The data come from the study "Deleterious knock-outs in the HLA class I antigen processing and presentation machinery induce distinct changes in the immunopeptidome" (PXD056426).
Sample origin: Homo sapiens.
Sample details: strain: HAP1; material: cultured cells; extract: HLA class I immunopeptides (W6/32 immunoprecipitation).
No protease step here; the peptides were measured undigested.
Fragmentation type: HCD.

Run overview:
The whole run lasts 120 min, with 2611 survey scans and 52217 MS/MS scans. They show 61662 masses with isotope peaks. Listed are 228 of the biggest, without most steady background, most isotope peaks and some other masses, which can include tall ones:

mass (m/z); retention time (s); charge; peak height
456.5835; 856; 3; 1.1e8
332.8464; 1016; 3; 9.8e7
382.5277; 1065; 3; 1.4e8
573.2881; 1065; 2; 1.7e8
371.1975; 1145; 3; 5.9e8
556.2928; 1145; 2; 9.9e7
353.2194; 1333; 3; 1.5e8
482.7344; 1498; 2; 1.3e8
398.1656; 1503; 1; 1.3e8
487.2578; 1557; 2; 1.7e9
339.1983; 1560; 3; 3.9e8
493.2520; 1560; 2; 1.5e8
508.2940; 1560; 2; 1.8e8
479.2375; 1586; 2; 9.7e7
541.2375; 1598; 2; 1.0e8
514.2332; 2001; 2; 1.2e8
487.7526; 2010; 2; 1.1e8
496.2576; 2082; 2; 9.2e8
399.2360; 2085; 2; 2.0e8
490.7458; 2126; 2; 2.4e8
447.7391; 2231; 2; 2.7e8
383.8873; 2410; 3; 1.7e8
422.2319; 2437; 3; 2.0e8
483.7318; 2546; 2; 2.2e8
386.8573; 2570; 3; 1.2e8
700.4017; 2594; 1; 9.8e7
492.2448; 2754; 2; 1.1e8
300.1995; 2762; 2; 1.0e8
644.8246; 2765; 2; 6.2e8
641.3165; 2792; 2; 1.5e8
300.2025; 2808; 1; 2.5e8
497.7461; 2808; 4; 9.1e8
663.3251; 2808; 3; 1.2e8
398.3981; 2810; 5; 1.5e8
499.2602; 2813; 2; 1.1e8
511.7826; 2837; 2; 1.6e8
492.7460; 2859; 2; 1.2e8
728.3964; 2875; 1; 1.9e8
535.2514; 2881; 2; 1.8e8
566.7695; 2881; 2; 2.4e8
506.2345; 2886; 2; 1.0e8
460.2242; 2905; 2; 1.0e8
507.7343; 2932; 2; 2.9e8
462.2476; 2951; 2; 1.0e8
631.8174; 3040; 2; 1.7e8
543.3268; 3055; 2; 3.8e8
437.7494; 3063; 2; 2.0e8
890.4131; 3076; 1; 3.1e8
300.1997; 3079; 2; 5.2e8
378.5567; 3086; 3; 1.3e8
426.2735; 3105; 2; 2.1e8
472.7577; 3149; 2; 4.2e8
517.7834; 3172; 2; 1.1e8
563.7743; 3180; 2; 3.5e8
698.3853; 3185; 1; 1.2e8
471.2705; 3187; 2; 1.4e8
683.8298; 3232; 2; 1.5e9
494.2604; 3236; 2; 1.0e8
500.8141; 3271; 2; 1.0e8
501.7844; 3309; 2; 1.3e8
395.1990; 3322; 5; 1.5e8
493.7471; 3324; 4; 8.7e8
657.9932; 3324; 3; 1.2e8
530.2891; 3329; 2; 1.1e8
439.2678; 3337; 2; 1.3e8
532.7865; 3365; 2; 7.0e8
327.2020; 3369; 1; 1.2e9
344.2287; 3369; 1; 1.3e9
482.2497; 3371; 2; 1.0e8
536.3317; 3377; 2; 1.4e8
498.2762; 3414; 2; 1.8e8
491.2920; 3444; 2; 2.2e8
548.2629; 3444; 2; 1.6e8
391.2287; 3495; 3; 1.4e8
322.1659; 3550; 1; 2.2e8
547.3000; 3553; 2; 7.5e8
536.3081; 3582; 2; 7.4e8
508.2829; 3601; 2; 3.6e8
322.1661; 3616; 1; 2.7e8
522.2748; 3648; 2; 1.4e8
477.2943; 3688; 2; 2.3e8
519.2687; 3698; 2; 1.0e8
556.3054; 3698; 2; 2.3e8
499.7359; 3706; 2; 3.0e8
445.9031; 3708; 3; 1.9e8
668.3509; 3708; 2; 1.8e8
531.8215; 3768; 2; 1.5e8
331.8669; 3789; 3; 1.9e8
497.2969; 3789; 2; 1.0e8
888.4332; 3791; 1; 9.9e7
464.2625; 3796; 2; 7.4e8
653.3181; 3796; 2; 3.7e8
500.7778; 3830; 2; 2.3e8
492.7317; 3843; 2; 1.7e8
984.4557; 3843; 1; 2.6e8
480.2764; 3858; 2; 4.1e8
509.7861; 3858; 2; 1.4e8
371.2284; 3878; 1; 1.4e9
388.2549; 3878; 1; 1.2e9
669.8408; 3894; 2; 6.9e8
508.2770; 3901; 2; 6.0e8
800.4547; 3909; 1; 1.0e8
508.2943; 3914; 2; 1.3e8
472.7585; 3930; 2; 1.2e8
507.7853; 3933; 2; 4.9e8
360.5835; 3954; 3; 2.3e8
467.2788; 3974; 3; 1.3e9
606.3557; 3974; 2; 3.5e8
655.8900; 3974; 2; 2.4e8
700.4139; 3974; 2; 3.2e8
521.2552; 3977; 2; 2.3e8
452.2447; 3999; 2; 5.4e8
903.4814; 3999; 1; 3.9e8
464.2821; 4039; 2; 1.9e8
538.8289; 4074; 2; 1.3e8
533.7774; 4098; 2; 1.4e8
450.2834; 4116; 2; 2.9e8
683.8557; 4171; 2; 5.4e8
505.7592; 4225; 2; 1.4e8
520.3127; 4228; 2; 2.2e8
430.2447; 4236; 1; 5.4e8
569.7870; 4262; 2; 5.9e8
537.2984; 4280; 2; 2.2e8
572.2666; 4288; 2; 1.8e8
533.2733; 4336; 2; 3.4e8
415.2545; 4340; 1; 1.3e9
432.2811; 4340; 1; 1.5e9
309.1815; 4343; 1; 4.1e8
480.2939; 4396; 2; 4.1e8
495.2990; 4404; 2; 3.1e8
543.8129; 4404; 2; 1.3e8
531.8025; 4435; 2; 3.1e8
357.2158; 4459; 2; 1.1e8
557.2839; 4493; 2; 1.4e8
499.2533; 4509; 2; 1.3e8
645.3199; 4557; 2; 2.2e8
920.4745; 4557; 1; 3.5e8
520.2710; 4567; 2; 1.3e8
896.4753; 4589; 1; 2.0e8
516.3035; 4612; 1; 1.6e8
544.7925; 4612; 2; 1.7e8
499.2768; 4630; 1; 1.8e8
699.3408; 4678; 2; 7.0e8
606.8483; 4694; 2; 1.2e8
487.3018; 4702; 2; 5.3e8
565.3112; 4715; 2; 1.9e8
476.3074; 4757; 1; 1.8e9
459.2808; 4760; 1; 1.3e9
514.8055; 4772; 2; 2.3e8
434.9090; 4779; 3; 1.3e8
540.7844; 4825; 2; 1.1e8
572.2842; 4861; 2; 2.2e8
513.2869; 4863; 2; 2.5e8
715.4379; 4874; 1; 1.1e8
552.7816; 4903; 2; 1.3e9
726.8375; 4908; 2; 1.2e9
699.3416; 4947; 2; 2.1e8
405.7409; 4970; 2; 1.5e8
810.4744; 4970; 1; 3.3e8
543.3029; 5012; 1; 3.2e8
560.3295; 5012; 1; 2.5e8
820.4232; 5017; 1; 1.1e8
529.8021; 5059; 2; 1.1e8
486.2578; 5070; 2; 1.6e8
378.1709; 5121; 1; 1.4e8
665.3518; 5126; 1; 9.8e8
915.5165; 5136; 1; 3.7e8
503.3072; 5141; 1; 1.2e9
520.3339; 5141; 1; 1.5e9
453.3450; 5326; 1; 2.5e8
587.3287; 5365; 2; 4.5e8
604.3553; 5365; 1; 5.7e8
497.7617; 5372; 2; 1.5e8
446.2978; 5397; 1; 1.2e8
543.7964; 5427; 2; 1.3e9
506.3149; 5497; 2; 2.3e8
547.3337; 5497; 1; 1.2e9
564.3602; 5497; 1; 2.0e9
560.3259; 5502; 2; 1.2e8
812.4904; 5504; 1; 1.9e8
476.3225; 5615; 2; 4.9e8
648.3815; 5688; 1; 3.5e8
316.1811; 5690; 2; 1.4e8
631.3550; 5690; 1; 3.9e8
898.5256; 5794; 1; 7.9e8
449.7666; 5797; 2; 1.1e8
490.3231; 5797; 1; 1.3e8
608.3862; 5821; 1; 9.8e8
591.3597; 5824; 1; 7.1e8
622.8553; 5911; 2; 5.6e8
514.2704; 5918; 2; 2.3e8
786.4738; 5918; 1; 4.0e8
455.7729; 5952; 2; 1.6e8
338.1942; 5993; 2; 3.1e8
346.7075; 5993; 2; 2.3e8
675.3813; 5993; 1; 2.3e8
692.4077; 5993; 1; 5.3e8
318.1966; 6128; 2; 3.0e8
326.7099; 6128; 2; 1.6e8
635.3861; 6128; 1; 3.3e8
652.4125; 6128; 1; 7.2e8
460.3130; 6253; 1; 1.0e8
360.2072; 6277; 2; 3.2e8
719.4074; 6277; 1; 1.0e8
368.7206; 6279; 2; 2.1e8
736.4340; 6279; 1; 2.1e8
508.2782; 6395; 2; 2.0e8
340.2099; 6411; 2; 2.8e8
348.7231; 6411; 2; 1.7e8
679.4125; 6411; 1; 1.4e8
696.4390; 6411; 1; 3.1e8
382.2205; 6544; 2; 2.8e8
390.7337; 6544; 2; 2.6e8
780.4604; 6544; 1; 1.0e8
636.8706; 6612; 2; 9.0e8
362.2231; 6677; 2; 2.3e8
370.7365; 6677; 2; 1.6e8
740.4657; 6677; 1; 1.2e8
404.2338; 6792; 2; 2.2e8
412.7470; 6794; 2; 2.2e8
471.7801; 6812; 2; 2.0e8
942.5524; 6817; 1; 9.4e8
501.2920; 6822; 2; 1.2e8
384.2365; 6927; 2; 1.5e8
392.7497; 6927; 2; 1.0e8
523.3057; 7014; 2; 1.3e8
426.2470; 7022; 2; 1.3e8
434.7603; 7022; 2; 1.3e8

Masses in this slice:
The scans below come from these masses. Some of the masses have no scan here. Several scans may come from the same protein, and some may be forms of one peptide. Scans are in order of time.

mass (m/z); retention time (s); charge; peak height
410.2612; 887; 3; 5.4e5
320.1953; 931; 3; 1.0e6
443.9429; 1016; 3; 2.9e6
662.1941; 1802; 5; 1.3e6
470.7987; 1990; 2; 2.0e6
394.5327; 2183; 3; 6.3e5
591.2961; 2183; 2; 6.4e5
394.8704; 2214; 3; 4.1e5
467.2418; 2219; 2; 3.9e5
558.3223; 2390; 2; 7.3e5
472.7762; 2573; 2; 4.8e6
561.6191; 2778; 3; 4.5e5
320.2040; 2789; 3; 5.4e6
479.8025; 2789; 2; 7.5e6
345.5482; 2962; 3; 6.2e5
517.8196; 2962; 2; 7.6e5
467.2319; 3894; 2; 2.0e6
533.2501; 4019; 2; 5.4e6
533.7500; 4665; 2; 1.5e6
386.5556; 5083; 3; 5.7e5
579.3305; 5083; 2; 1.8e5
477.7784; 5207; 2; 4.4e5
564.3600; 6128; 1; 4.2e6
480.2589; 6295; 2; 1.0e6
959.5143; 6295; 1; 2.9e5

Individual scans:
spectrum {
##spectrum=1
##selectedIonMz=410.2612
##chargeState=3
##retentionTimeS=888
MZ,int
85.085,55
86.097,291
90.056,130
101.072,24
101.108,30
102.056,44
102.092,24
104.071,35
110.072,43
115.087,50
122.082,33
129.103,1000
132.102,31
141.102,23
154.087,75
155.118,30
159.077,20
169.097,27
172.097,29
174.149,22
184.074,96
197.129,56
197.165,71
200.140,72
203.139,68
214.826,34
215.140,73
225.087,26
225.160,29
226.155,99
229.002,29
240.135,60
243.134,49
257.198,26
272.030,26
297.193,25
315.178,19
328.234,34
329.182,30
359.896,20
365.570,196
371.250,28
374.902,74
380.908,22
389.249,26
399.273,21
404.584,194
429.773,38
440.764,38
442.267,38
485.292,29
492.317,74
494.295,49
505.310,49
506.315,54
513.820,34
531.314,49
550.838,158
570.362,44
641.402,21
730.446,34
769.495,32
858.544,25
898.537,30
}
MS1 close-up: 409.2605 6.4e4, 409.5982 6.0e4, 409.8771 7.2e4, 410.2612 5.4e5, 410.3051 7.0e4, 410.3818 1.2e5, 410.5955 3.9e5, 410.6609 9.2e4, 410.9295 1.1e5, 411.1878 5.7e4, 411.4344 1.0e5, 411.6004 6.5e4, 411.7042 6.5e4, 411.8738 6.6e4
Ions assigned: L/I immonium 86.097 | y(1) 90.056 | a(1) 101.108 | E immonium 102.056 | y(2) 203.139 | b(2)-NH3 225.160 | int KAK 328.234 | int EKA 329.182 | int KAKA 399.273 | prec-NH3^3 404.584 | y(8)^2 429.773 | y(4)-H2O 442.267 | y(9)-H2O^2 485.292 | y(9)^2 494.295 | b(9)-NH3^2 505.310 | b(9)^2 513.820 | y(5) 531.314 | y(10)^2 550.838 | b(5) 570.362 | y(6)-H2O 641.402 | y(7) 730.446 | b(7) 769.495 | y(8) 858.544
Best match: KLEKAKAKELA (0.99)
Source protein: Large ribosomal subunit protein eL8 (RPL7A, P62424)

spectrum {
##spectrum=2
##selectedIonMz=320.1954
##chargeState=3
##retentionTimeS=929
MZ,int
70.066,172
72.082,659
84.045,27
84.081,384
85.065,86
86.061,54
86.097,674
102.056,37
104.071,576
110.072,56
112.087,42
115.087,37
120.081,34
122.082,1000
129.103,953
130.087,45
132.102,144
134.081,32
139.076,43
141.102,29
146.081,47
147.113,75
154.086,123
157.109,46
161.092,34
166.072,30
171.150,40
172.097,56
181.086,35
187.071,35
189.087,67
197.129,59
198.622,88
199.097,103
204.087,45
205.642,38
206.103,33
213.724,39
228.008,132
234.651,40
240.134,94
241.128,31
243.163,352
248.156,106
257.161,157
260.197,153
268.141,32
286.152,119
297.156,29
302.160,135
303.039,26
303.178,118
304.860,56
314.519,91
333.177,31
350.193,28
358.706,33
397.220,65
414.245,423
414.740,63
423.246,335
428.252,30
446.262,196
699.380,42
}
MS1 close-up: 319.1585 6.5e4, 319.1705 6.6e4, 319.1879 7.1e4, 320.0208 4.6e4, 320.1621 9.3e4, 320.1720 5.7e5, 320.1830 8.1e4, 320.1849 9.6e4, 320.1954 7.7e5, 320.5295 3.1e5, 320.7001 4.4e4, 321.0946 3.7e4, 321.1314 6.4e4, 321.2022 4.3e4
Ions assigned: V immonium 72.082 | E-H2O immonium 84.045 | K-NH3 immonium 84.081 | L/I immonium 86.097 | E immonium 102.056 | R-NH3 immonium 112.087 | y(1) 132.102 | b(3)-H2O^2 198.622 | b(4)-H2O^2 248.156 | b(4)^2 257.161 | y(2) 260.197 | b(2)-H2O 268.141 | b(2) 286.152 | prec-NH3^3 314.519 | b(6)^2 350.193 | b(3)-NH3 397.220 | b(3) 414.245 | y(4)-H2O 428.252 | y(4) 446.262 | b(6) 699.380
Best match: REKVGEKL (0.99)
Source protein: Autophagy-related protein 101 (ATG101, Q9BSB4)

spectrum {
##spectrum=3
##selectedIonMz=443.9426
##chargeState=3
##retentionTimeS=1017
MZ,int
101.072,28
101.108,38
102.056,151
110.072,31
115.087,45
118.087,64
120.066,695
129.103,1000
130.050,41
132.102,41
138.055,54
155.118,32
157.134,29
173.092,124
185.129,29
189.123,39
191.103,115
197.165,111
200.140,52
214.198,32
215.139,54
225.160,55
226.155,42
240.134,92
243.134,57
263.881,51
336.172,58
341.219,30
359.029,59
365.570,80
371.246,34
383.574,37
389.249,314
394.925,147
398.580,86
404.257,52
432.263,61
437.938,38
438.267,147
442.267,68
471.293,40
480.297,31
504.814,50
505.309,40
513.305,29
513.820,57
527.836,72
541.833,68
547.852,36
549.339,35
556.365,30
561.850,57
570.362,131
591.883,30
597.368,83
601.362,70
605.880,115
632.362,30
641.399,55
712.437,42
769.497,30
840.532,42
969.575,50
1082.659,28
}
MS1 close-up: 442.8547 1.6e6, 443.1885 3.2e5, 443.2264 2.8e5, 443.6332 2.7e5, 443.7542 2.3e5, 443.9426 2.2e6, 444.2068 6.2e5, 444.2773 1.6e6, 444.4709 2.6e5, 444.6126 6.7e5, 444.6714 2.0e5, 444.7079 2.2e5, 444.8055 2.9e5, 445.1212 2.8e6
Against scan 1, the neutral mass is about 101.04 Da heavier. Recurring here: that scan's b(5), b(7) and b(9)^2. Shifted by that mass, divided by the ion's charge: that scan's y(1) to 191.103 (y(2) here), y(5) to 632.362 (y(6) here), y(8)^2 to 480.297 (y(9)^2 here), y(10)^2 to 601.362 (y(11)^2 here).
Ions assigned: a(1) 101.108 | y(1)-H2O 102.056 | y(1) 120.066 | y(2)-H2O 173.092 | y(2) 191.103 | b(2)-NH3 225.160 | b(6)-NH3^2 341.219 | prec-H2O^3 437.938 | prec-NH3^3 438.267 | int LEKA 442.267 | y(9)-H2O^2 471.293 | y(9)^2 480.297 | b(9)-H2O^2 504.814 | b(9)-NH3^2 505.309 | b(9)^2 513.820 | b(10)-NH3^2 561.850 | b(5) 570.362 | b(11)-NH3^2 597.368 | y(11)^2 601.362 | b(11)^2 605.880 | y(6) 632.362 | b(7) 769.497
Best match: KLEKAKAKELAT (0.99)
Source protein: Large ribosomal subunit protein eL8 (RPL7A, P62424)

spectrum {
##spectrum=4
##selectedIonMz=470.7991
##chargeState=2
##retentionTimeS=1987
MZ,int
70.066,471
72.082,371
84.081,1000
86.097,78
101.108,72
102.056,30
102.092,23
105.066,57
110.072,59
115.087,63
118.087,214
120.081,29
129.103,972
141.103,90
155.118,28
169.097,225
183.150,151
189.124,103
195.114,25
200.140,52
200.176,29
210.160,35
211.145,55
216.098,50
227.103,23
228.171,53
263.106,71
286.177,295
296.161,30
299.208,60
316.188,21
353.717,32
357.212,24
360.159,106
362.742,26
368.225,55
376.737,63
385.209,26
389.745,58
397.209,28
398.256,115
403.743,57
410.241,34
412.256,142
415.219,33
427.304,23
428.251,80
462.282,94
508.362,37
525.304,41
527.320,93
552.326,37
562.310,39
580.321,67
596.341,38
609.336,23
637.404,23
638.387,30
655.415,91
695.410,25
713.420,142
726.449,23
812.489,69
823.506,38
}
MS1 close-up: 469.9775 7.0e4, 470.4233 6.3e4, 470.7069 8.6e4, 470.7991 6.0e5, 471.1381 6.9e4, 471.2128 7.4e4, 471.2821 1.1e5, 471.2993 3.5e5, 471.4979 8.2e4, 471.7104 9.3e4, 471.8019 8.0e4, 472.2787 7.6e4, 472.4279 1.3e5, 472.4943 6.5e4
Ions assigned: P immonium 70.066 | V immonium 72.082 | K-NH3 immonium 84.081 | a(1) 101.108 | E immonium 102.056 | y(1) 118.087 | int PA-CO 141.103 | int PA 169.097 | y(2) 189.124 | int AK 200.140 | a(2) 200.176 | b(2)-H2O 210.160 | b(2)-NH3 211.145 | int EP 227.103 | b(2) 228.171 | y(3) 286.177 | b(3) 299.208 | y(7)^2 357.212 | b(7)-NH3^2 368.225 | b(7)^2 376.737 | y(4)-H2O 397.209 | b(8)-NH3^2 403.743 | b(8)^2 412.256 | y(4) 415.219 | b(4) 427.304 | int AKVE 428.251 | prec-NH3^2 462.282 | b(5)-H2O 508.362 | b(6)-H2O 637.404 | b(6)-NH3 638.387 | b(6) 655.415 | y(7)-H2O 695.410 | y(7) 713.420 | y(8) 812.489 | b(8) 823.506
Best match: KVAKVEPAV (0.99)
Source protein: Ribosome-binding protein 1 (RRBP1, Q9P2E9)

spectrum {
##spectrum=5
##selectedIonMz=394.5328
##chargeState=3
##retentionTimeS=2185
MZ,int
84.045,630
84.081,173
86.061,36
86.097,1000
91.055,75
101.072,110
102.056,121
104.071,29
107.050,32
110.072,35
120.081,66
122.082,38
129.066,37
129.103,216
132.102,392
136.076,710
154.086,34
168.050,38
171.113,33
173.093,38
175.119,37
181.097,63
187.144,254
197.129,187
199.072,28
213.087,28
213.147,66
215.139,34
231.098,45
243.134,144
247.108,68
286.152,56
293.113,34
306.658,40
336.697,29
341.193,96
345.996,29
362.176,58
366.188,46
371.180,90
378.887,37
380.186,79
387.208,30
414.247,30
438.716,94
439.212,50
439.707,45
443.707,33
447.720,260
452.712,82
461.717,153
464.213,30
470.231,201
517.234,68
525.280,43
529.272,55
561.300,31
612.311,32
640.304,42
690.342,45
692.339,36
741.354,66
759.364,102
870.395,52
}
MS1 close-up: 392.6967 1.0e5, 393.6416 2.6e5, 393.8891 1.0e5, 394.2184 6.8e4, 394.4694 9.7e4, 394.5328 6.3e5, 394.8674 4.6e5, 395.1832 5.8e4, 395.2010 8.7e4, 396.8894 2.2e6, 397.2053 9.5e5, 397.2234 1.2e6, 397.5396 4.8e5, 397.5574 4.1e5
Ions assigned: E-H2O immonium 84.045 | K-NH3 immonium 84.081 | L/I immonium 86.097 | Q immonium 101.072 | E immonium 102.056 | y(1) 132.102 | Y immonium 136.076 | int TE-H2O 213.087 | int TE 231.098 | y(2)-NH3 243.134 | b(2) 286.152 | int EY 293.113 | b(5)-H2O^2 306.658 | b(6)-H2O^2 371.180 | b(6)^2 380.186 | b(3) 414.247 | b(7)-H2O^2 452.712 | b(7)^2 461.717 | b(8)-NH3^2 517.234 | b(4) 529.272 | b(5)-H2O 612.311 | b(6)-H2O 741.354 | b(6) 759.364
Best match: REKDTEYQL (0.99)
Source protein: TBC domain-containing protein kinase-like protein (TBCK, Q8TEA7)

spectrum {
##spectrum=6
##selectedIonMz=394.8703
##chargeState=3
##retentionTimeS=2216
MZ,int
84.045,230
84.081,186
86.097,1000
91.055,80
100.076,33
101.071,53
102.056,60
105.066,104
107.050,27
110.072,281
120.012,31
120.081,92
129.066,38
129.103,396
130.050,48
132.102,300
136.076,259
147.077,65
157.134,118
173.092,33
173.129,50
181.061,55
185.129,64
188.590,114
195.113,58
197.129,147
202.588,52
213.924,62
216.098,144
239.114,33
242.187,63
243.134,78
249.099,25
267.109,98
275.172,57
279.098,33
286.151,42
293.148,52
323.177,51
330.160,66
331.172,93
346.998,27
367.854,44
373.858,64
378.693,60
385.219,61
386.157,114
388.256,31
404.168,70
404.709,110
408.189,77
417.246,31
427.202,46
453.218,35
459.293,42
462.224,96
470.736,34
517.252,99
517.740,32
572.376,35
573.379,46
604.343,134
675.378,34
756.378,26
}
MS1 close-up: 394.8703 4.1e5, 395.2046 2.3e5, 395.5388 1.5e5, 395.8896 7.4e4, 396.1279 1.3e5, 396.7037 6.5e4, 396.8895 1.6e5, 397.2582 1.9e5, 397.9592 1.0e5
Ions assigned: E-H2O immonium 84.045 | K-NH3 immonium 84.081 | L/I immonium 86.097 | Q immonium 101.071 | E immonium 102.056 | H immonium 110.072 | y(1) 132.102 | Y immonium 136.076 | b(3)^2 202.588 | a(2) 239.114 | int LK 242.187 | y(2)-NH3 243.134 | b(2)-H2O 249.099 | b(2) 267.109 | int YD 279.098 | b(5)^2 323.177 | b(3)-H2O 386.157 | b(3) 404.168 | b(6)^2 404.709 | b(7)-H2O^2 453.218 | b(7)^2 462.224 | b(4) 517.252 | b(8)-NH3^2 517.740
Best match: HEHLKYDQL (0.99)
Source protein: Rho GTPase-activating protein 8 (ARHGAP8, P85298)

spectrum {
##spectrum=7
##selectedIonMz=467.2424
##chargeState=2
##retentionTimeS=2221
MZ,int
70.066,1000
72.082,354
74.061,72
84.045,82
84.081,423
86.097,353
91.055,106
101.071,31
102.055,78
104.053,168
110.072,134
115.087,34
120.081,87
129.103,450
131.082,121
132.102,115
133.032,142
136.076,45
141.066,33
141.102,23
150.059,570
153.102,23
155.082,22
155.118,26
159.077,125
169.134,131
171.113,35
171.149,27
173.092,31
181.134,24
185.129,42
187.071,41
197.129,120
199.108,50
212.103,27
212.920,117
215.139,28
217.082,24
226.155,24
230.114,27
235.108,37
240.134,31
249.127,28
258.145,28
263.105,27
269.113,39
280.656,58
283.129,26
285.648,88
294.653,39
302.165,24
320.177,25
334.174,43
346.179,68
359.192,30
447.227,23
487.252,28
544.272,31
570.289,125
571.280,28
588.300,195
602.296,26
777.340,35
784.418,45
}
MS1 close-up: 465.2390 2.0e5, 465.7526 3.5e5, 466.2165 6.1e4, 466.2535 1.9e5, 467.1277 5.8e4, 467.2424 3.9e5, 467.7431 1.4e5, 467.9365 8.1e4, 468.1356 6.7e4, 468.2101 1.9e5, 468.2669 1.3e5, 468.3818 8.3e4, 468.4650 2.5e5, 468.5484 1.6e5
Ions assigned: P immonium 70.066 | V immonium 72.082 | T immonium 74.061 | E-H2O immonium 84.045 | K-NH3 immonium 84.081 | Q immonium 101.071 | E immonium 102.055 | M immonium 104.053 | y(1) 150.059 | int PV-CO 169.134 | int TP-CO 171.113 | int PV 197.129 | int TP 199.108 | int TQ-H2O 212.103 | int TQ 230.114 | b(2)-H2O 240.134 | y(2) 249.127 | b(2) 258.145 | b(5)-H2O^2 285.648 | b(5)^2 294.653 | b(6)-H2O^2 334.174 | y(3) 346.179 | b(3) 359.192 | y(4) 447.227 | b(4) 487.252 | b(5)-H2O 570.289 | b(5) 588.300 | b(7) 784.418
Best match: KETQTPVM (0.99)
Source protein: Cytoplasmic dynein 1 intermediate chain 2 (DYNC1I2, Q13409)

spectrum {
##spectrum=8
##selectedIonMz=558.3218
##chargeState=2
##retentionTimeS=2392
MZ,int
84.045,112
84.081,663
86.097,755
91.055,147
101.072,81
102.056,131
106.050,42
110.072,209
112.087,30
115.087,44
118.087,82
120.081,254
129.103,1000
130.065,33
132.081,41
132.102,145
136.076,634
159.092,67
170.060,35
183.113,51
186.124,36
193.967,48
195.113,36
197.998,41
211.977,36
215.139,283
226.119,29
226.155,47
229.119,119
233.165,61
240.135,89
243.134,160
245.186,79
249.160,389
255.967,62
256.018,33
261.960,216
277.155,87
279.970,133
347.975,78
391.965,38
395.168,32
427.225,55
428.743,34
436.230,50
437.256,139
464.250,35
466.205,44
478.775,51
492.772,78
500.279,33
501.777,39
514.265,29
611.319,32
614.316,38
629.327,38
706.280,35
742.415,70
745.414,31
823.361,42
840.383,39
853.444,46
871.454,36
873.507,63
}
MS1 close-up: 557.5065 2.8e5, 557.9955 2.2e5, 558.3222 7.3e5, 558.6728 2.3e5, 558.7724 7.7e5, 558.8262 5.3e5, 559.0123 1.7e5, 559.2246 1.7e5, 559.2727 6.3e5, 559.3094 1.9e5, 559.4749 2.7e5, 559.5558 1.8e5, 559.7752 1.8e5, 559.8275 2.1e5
Ions assigned: E-H2O immonium 84.045 | K-NH3 immonium 84.081 | L/I immonium 86.097 | E immonium 102.056 | y(1) 132.102 | a(2) 215.139 | b(2) 243.134 | y(2) 245.186 | b(7)-H2O^2 427.225 | y(7)-NH3^2 428.743 | b(7)^2 436.230 | y(7)^2 437.256 | b(8)^2 492.772 | y(8)^2 501.777 | b(5) 614.316 | b(6) 742.415 | y(6) 745.414 | b(7)-H2O 853.444 | b(7) 871.454 | y(7) 873.507
Best match: LEKENKELL (0.99)
Source protein: Nestin (NES, P48681)

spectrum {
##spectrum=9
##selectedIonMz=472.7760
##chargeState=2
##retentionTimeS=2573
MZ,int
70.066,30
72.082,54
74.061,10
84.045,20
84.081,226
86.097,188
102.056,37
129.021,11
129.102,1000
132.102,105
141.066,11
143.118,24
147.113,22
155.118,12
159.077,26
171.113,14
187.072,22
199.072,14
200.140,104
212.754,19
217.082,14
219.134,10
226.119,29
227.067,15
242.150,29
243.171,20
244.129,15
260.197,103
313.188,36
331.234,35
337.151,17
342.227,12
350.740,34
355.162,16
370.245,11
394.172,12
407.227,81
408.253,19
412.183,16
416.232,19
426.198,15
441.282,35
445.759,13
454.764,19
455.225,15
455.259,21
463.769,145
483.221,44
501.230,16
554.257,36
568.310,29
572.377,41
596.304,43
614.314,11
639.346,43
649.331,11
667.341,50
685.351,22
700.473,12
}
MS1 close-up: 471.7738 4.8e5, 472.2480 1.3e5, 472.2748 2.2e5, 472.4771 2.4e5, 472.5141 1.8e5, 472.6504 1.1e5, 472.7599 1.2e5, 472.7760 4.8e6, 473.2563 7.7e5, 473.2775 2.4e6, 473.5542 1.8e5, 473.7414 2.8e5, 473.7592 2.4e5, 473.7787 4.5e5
Ions assigned: E-H2O immonium 84.045 | K-NH3 immonium 84.081 | L/I immonium 86.097 | a(1) 102.056 | y(1) 132.102 | a(2) 217.082 | b(2)-H2O 227.067 | int GAL 242.150 | y(2)-NH3 243.171 | y(2) 260.197 | int GALA 313.188 | y(3) 331.234 | y(7)-NH3^2 342.227 | y(7)^2 350.740 | b(3)-H2O 355.162 | int KGAL 370.245 | b(8)^2 407.227 | y(8)^2 408.253 | b(4)-H2O 412.183 | prec-H2O^2 463.769 | b(5)-H2O 483.221 | b(5) 501.230 | y(6) 572.377 | b(6)-H2O 596.304 | b(6) 614.314 | b(7)-H2O 667.341 | b(7) 685.351 | y(7) 700.473
Best match: EDKGALAKL (0.99)
Source protein: Large ribosomal subunit protein eL8 (RPL7A, P62424)

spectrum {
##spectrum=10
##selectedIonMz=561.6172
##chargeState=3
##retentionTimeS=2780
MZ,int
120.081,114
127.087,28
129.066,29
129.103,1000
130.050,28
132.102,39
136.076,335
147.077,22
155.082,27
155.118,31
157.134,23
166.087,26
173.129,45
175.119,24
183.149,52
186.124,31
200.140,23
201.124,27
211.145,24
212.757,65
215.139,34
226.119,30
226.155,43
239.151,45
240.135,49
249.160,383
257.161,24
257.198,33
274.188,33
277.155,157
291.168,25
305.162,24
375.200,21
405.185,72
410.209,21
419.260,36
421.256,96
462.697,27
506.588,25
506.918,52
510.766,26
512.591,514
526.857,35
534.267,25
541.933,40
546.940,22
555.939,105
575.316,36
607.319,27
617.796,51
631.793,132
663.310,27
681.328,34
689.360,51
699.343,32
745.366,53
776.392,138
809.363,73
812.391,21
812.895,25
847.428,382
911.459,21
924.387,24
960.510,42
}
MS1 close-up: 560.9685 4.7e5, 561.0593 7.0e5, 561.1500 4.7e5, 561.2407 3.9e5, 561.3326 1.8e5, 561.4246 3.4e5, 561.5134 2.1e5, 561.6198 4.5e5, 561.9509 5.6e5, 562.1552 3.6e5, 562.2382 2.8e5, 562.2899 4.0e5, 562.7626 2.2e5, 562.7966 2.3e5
Ions assigned: F immonium 120.081 | y(1) 166.087 | y(2)-NH3 305.162 | b(6)^2 410.209 | y(3) 421.256 | y(8)^2 510.766 | b(4) 534.267 | prec-NH3^3 555.939 | y(5) 607.319 | b(10)^2 631.793 | b(5) 663.310 | b(11)^2 681.328 | y(11)^2 699.343
Best match: REFTEREQGEVRF (0.90)
Source protein: Ubiquitin carboxyl-terminal hydrolase isozyme L1 (UCHL1, P09936)

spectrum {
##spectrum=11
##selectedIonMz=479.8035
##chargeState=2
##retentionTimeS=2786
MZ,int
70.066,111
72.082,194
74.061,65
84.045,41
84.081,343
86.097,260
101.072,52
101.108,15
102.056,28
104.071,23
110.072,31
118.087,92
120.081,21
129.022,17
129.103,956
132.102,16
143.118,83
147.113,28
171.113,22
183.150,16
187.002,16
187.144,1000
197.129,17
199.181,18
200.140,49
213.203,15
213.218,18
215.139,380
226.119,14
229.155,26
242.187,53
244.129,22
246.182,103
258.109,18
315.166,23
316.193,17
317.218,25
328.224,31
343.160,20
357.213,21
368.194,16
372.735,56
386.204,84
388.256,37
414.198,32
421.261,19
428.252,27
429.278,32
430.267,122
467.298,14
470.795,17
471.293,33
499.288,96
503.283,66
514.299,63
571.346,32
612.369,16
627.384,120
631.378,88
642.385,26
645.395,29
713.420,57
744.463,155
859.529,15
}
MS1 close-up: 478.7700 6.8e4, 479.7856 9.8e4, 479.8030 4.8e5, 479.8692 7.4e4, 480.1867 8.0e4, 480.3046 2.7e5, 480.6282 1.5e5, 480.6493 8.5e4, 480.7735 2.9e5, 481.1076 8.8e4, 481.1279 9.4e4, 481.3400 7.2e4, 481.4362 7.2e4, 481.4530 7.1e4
Ions assigned: V immonium 72.082 | a(1) 74.061 | K-NH3 immonium 84.081 | L/I immonium 86.097 | K immonium 101.108 | y(1) 118.087 | a(2) 187.144 | b(2)-H2O 197.129 | int AK 200.140 | b(2) 215.139 | y(2)-NH3 229.155 | int LK 242.187 | int KD 244.129 | y(2) 246.182 | int DAA 258.109 | int KDA 315.166 | y(6)^2 316.193 | y(3) 317.218 | b(3) 328.224 | b(7)^2 357.213 | y(7)^2 372.735 | int KDAA 386.204 | y(4) 388.256 | b(8)^2 421.261 | int LKDA 428.252 | y(8)^2 429.278 | prec-H2O^2 470.795 | y(5) 503.283 | b(5) 571.346 | y(6) 631.378 | b(6) 642.385 | b(7) 713.420 | y(7) 744.463
Best match: TLLKDAAKV (0.99)
Source protein: Ubiquitin carboxyl-terminal hydrolase isozyme L1 (UCHL1, P09936)

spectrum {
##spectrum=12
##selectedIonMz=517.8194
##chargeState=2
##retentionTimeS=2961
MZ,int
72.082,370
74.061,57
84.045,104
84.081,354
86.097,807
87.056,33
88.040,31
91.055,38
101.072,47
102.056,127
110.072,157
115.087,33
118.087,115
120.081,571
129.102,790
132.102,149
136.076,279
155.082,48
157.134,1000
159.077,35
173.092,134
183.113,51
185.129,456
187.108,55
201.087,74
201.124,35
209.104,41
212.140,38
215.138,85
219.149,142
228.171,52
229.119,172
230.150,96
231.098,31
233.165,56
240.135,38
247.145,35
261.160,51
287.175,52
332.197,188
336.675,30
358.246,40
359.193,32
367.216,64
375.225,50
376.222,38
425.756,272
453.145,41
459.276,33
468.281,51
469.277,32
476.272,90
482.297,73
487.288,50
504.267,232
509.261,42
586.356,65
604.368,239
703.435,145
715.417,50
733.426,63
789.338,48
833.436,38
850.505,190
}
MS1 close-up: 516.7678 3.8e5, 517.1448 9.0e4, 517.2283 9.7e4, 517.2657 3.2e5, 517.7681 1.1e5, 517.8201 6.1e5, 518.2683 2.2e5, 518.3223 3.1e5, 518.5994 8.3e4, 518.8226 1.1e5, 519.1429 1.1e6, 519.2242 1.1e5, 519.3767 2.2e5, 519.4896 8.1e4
Ions assigned: V immonium 72.082 | T immonium 74.061 | E-H2O immonium 84.045 | K-NH3 immonium 84.081 | L/I immonium 86.097 | E immonium 102.056 | y(1) 118.087 | F immonium 120.081 | a(2) 157.134 | b(2) 185.129 | int KT-H2O 212.140 | int FV-CO 219.149 | int VK 228.171 | y(2)-H2O 229.119 | int KT 230.150 | int LF-CO 233.165 | int FV 247.145 | int LF 261.160 | b(3) 332.197 | int KTK 358.246 | int TKE 359.193 | y(3) 375.225 | y(7)^2 425.756 | b(8)^2 459.276 | y(4) 476.272 | y(8)^2 482.297 | int KTKE 487.288 | y(5)-H2O 586.356 | y(5) 604.368 | y(6) 703.435 | y(7) 850.505
Best match: ALFVKTKEV (0.99)
Source protein: Thiosulfate sulfurtransferase/rhodanese-like domain-containing protein 2 (TSTD2, Q5T7W7)

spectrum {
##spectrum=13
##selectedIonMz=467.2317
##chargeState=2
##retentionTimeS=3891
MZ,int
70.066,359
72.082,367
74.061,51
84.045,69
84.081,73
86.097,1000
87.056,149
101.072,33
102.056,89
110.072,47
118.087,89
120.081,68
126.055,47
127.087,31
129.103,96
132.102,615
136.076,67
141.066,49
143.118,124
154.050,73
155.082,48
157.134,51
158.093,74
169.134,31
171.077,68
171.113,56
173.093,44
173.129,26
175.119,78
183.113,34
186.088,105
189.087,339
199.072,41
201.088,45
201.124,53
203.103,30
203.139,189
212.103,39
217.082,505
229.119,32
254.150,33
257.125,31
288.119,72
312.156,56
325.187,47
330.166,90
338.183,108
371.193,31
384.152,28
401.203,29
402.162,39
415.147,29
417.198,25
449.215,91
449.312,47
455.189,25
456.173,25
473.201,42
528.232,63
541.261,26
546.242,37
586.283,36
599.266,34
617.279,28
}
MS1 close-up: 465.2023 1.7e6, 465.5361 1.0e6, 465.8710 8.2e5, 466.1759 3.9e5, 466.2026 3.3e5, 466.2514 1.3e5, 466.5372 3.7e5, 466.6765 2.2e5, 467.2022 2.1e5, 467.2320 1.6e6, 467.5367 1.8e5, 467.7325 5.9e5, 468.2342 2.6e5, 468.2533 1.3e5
Ions assigned: E-H2O immonium 84.045 | L/I immonium 86.097 | N immonium 87.056 | E immonium 102.056 | y(1) 132.102 | int AN-CO 158.093 | int EA-CO 173.093 | int LS-CO 173.129 | int LS-H2O 183.113 | int AN 186.088 | a(2) 189.087 | b(2)-H2O 199.072 | int EA 201.088 | int LS 201.124 | y(2) 203.139 | b(2) 217.082 | int ANA 257.125 | int SEA 288.119 | b(3)-H2O 312.156 | b(3) 330.166 | y(4)-NH3 371.193 | int LSEA 401.203 | int SEAN 402.162 | b(4) 417.198 | b(5)-H2O 528.232 | b(5) 546.242 | y(6)-H2O 586.283 | b(6)-H2O 599.266 | b(6) 617.279
Best match: SELSEANAL (0.99)
Source protein: Telomere-associated protein RIF1 (RIF1, Q5UIP0)

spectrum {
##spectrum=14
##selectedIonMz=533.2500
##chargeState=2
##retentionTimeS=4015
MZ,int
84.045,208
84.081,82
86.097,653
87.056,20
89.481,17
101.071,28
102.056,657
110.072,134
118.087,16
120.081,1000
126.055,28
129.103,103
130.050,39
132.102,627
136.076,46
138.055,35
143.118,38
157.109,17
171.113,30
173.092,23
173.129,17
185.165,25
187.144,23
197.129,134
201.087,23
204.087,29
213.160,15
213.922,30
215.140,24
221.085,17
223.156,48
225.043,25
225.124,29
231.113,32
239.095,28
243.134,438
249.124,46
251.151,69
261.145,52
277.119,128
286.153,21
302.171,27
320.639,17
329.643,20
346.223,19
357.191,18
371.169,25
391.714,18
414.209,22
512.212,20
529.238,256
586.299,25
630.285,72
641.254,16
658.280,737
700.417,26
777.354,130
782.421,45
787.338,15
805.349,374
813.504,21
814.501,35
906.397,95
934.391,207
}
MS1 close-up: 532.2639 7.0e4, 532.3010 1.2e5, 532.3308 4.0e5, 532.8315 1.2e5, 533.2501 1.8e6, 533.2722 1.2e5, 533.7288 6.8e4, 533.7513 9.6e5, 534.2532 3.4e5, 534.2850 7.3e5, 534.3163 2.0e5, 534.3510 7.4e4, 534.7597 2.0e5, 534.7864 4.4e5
Ions assigned: E-H2O immonium 84.045 | L/I immonium 86.097 | E immonium 102.056 | F immonium 120.081 | y(1) 132.102 | int EA-CO 173.092 | int EA 201.087 | y(2)-H2O 243.134 | int EF-CO 249.124 | y(2) 261.145 | int EF 277.119 | b(2) 286.153 | b(6)-H2O^2 320.639 | b(6)^2 329.643 | b(3) 357.191 | b(4) 414.209 | b(5)-NH3 512.212 | b(5) 529.238 | a(6) 630.285 | b(6)-NH3 641.254 | b(6) 658.280 | a(7) 777.354 | b(7)-H2O 787.338 | b(7) 805.349 | a(8) 906.397 | b(8) 934.391
Best match: REAGDEFEL (0.99)
Source protein: Bcl-2-like protein 1 (BCL2L1, Q07817)

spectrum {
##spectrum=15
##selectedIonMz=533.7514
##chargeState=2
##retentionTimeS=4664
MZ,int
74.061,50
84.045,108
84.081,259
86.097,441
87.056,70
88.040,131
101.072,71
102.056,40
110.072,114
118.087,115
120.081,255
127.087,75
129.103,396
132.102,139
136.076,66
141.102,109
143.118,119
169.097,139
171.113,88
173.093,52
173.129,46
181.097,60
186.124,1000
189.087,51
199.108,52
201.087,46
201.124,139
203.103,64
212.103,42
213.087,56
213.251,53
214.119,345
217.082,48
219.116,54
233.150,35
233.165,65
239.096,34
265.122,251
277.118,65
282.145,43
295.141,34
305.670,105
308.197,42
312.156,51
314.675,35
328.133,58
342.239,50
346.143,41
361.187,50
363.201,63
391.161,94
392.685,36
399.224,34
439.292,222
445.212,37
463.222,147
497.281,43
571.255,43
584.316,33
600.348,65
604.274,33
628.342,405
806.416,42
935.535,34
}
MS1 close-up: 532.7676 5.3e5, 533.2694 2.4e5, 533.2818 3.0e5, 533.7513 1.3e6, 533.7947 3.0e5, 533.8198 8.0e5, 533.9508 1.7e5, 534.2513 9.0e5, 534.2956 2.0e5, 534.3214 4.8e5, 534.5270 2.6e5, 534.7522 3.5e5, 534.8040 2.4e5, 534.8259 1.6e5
Ions assigned: T immonium 74.061 | E-H2O immonium 84.045 | a(1) 87.056 | E immonium 102.056 | y(1) 118.087 | F immonium 120.081 | a(2) 186.124 | y(2)-CH4SO 201.124 | b(2) 214.119 | y(2) 265.122 | int PTM[+15.9949]-H2O 328.133 | int PTM[+15.9949] 346.143 | b(3) 361.187 | int FEN 391.161 | y(4)-CH4SO 399.224 | y(4)-H2O 445.212 | y(4) 463.222 | b(5) 604.274
Best match: NVFENPTM[+15.9949]V (0.99)
Source protein: Heme A synthase COX15 (COX15, Q7KZN9)

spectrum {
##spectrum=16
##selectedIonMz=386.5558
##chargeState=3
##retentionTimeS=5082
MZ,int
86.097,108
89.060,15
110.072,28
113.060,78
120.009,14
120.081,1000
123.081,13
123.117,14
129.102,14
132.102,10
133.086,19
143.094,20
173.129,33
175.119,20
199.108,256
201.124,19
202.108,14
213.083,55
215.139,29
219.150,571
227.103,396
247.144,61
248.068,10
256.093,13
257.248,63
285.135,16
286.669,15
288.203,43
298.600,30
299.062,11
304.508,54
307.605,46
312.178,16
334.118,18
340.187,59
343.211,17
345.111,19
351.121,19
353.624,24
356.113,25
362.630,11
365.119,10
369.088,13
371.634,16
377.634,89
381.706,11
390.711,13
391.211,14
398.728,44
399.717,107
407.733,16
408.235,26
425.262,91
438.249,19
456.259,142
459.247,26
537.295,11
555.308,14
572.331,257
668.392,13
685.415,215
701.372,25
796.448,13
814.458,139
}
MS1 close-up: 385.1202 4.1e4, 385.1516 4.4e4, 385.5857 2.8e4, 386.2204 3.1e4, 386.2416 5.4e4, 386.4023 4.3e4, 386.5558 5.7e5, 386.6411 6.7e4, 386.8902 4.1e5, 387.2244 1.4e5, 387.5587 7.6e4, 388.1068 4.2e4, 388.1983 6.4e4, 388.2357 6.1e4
Ions assigned: L/I immonium 86.097 | H immonium 110.072 | F immonium 120.081 | y(1) 132.102 | int PE-CO 199.108 | a(2) 219.150 | int PE 227.103 | b(2) 247.144 | int FH 285.135 | y(4)^2 286.669 | y(2) 288.203 | y(7)^3 304.508 | int PEI 340.187 | y(5)^2 343.211 | y(6)-H2O^2 398.728 | y(6)^2 407.733 | y(3)-NH3 408.235 | y(3) 425.262 | y(7)^2 456.259 | y(4)-NH3 555.308 | y(4) 572.331 | y(5)-NH3 668.392 | y(5) 685.415 | y(6)-H2O 796.448 | y(6) 814.458
Best match: FVPEIFHRI (0.99)
Source protein: DNA topoisomerase 3-alpha (TOP3A, Q13472)

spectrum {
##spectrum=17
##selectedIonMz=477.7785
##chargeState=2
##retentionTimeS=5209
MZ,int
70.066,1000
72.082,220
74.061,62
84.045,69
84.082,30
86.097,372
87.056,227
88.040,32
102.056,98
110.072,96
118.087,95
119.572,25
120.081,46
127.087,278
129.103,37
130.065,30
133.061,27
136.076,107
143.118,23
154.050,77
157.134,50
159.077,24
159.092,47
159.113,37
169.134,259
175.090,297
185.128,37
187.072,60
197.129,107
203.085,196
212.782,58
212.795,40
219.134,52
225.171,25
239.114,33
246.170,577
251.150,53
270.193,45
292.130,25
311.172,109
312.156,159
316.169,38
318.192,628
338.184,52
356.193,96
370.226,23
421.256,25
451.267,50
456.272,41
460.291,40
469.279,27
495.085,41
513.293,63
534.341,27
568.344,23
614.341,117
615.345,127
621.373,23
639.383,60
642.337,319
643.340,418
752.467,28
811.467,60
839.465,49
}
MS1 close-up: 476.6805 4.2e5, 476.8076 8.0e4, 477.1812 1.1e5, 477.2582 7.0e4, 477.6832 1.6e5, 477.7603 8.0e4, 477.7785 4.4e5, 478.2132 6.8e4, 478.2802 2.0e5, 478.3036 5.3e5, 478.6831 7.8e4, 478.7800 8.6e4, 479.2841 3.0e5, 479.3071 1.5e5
Ions assigned: V immonium 72.082 | T immonium 74.061 | L/I immonium 86.097 | H immonium 110.072 | y(1) 118.087 | a(2) 175.090 | b(2) 203.085 | y(2) 219.134 | b(3) 316.169 | y(3)-H2O 338.184 | y(3) 356.193 | int AVLH 421.256 | y(4)-H2O 451.267 | y(4) 469.279 | y(5) 568.344 | y(6)-H2O 621.373 | y(6) 639.383 | y(7) 752.467
Best match: AMLAVLHTV (0.99)
Source protein: Autophagy-related protein 101 (ATG101, Q9BSB4)

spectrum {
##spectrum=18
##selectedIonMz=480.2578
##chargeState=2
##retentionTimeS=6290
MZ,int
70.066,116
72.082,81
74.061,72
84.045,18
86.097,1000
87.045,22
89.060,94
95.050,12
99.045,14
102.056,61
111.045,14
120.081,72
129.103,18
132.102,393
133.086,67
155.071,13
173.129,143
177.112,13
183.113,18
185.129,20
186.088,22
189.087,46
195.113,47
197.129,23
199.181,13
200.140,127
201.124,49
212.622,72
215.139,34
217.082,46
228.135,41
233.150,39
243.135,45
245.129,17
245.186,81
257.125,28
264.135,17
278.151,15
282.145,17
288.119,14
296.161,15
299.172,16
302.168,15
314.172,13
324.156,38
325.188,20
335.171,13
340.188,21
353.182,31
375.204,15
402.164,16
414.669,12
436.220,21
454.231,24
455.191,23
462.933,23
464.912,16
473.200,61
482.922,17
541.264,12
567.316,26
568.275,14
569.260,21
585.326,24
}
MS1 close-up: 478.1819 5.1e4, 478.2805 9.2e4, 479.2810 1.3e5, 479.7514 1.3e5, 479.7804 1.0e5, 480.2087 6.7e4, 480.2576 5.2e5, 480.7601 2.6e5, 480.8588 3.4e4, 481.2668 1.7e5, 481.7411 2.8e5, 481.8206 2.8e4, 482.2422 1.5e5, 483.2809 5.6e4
Ions assigned: E-H2O immonium 84.045 | L/I immonium 86.097 | E immonium 102.056 | y(1) 132.102 | int AL 185.129 | int AN 186.088 | a(2) 189.087 | int LE-CO 215.139 | b(2) 217.082 | int LE 243.135 | y(2) 245.186 | int ANA 257.125 | b(3) 288.119 | int ALE-H2O 296.161 | int NAL 299.172 | int ALE 314.172 | b(4) 402.164 | b(5)-H2O 455.191 | b(5) 473.200 | b(6)-H2O 568.275 | b(6)-NH3 569.260
Best match: SEANALELL (0.99)
Source protein: Telomere-associated protein RIF1 (RIF1, Q5UIP0)

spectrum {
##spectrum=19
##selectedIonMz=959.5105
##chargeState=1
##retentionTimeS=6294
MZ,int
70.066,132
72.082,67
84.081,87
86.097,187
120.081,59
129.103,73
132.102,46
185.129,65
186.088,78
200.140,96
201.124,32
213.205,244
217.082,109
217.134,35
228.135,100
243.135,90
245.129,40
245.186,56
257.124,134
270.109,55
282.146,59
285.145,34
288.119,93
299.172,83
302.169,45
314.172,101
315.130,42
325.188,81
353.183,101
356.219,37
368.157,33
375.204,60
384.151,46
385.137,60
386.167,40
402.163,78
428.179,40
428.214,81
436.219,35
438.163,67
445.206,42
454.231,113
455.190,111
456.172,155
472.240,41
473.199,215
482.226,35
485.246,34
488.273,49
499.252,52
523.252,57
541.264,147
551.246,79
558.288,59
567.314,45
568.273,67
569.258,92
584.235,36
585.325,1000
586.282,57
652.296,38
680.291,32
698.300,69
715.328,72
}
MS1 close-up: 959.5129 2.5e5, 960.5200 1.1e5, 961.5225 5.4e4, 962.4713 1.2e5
The same neutral mass as scan 18, at another charge and at about the same time. Shared peaks include scan 18's b(2), b(3), b(4), b(5), y(1) and y(2).
Ions assigned: L/I immonium 86.097 | y(1) 132.102 | b(2) 217.082 | y(2) 245.186 | int ANA 257.124 | b(3) 288.119 | int NAL 299.172 | int ALE 314.172 | int EAN 315.130 | y(3)-H2O 356.219 | b(4)-H2O 384.151 | b(4)-NH3 385.137 | int EANA 386.167 | b(4) 402.163 | int NALE 428.214 | a(5) 445.206 | b(5)-H2O 455.190 | b(5)-NH3 456.172 | b(5) 473.199 | a(6) 558.288 | b(6)-H2O 568.273 | b(6)-NH3 569.258 | b(6) 586.282 | b(7)-NH3 698.300 | b(7) 715.328
Best match: SEANALELL (0.99)
Source protein: Telomere-associated protein RIF1 (RIF1, Q5UIP0)

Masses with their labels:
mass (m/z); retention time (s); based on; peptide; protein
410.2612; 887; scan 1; KLEKAKAKELA; RPL7A
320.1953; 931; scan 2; REKVGEKL; ATG101
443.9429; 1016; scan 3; KLEKAKAKELAT; RPL7A
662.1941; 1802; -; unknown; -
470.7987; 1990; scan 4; KVAKVEPAV; RRBP1
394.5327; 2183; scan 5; REKDTEYQL; TBCK
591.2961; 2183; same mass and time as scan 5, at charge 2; REKDTEYQL; TBCK
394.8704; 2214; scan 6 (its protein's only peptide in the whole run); HEHLKYDQL; ARHGAP8 (rests on one peptide)
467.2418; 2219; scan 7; KETQTPVM; DYNC1I2
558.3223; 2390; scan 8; LEKENKELL; NES
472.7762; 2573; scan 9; EDKGALAKL; RPL7A
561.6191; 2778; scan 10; REFTEREQGEVRF; UCHL1
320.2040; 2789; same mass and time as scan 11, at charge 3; TLLKDAAKV; UCHL1
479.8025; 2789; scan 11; TLLKDAAKV; UCHL1
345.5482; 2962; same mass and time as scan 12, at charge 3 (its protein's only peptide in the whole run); ALFVKTKEV; TSTD2 (rests on one peptide)
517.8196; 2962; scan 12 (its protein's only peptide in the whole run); ALFVKTKEV; TSTD2 (rests on one peptide)
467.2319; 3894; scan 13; SELSEANAL; RIF1
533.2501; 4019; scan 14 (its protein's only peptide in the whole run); REAGDEFEL; BCL2L1 (rests on one peptide)
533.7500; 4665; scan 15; NVFENPTM[+15.9949]V; COX15
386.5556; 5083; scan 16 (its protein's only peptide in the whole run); FVPEIFHRI; TOP3A (rests on one peptide)
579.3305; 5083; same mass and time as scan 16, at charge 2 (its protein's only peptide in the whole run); FVPEIFHRI; TOP3A (rests on one peptide)
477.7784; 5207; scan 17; AMLAVLHTV; ATG101
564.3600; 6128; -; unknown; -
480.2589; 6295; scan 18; SEANALELL; RIF1
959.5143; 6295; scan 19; SEANALELL; RIF1

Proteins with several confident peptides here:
- Scans 1, 3 and 9: 3 peptides of Large ribosomal subunit protein eL8 (RPL7A, P62424). These scans cover residues 210-218 and 252-263 of its 266 residues.
- Scans 2 and 17: 2 peptides of Autophagy-related protein 101 (ATG101, Q9BSB4). These scans cover residues 20-28 and 141-148 of its 218 residues.
- Scans 10 and 11: 2 peptides of Ubiquitin carboxyl-terminal hydrolase isozyme L1 (UCHL1, P09936). These scans cover residues 192-200 and 202-214 of its 223 residues.
- Scans 13, 18 and 19: 2 peptides of Telomere-associated protein RIF1 (RIF1, Q5UIP0). These scans cover residues 90-101 of its 2472 residues.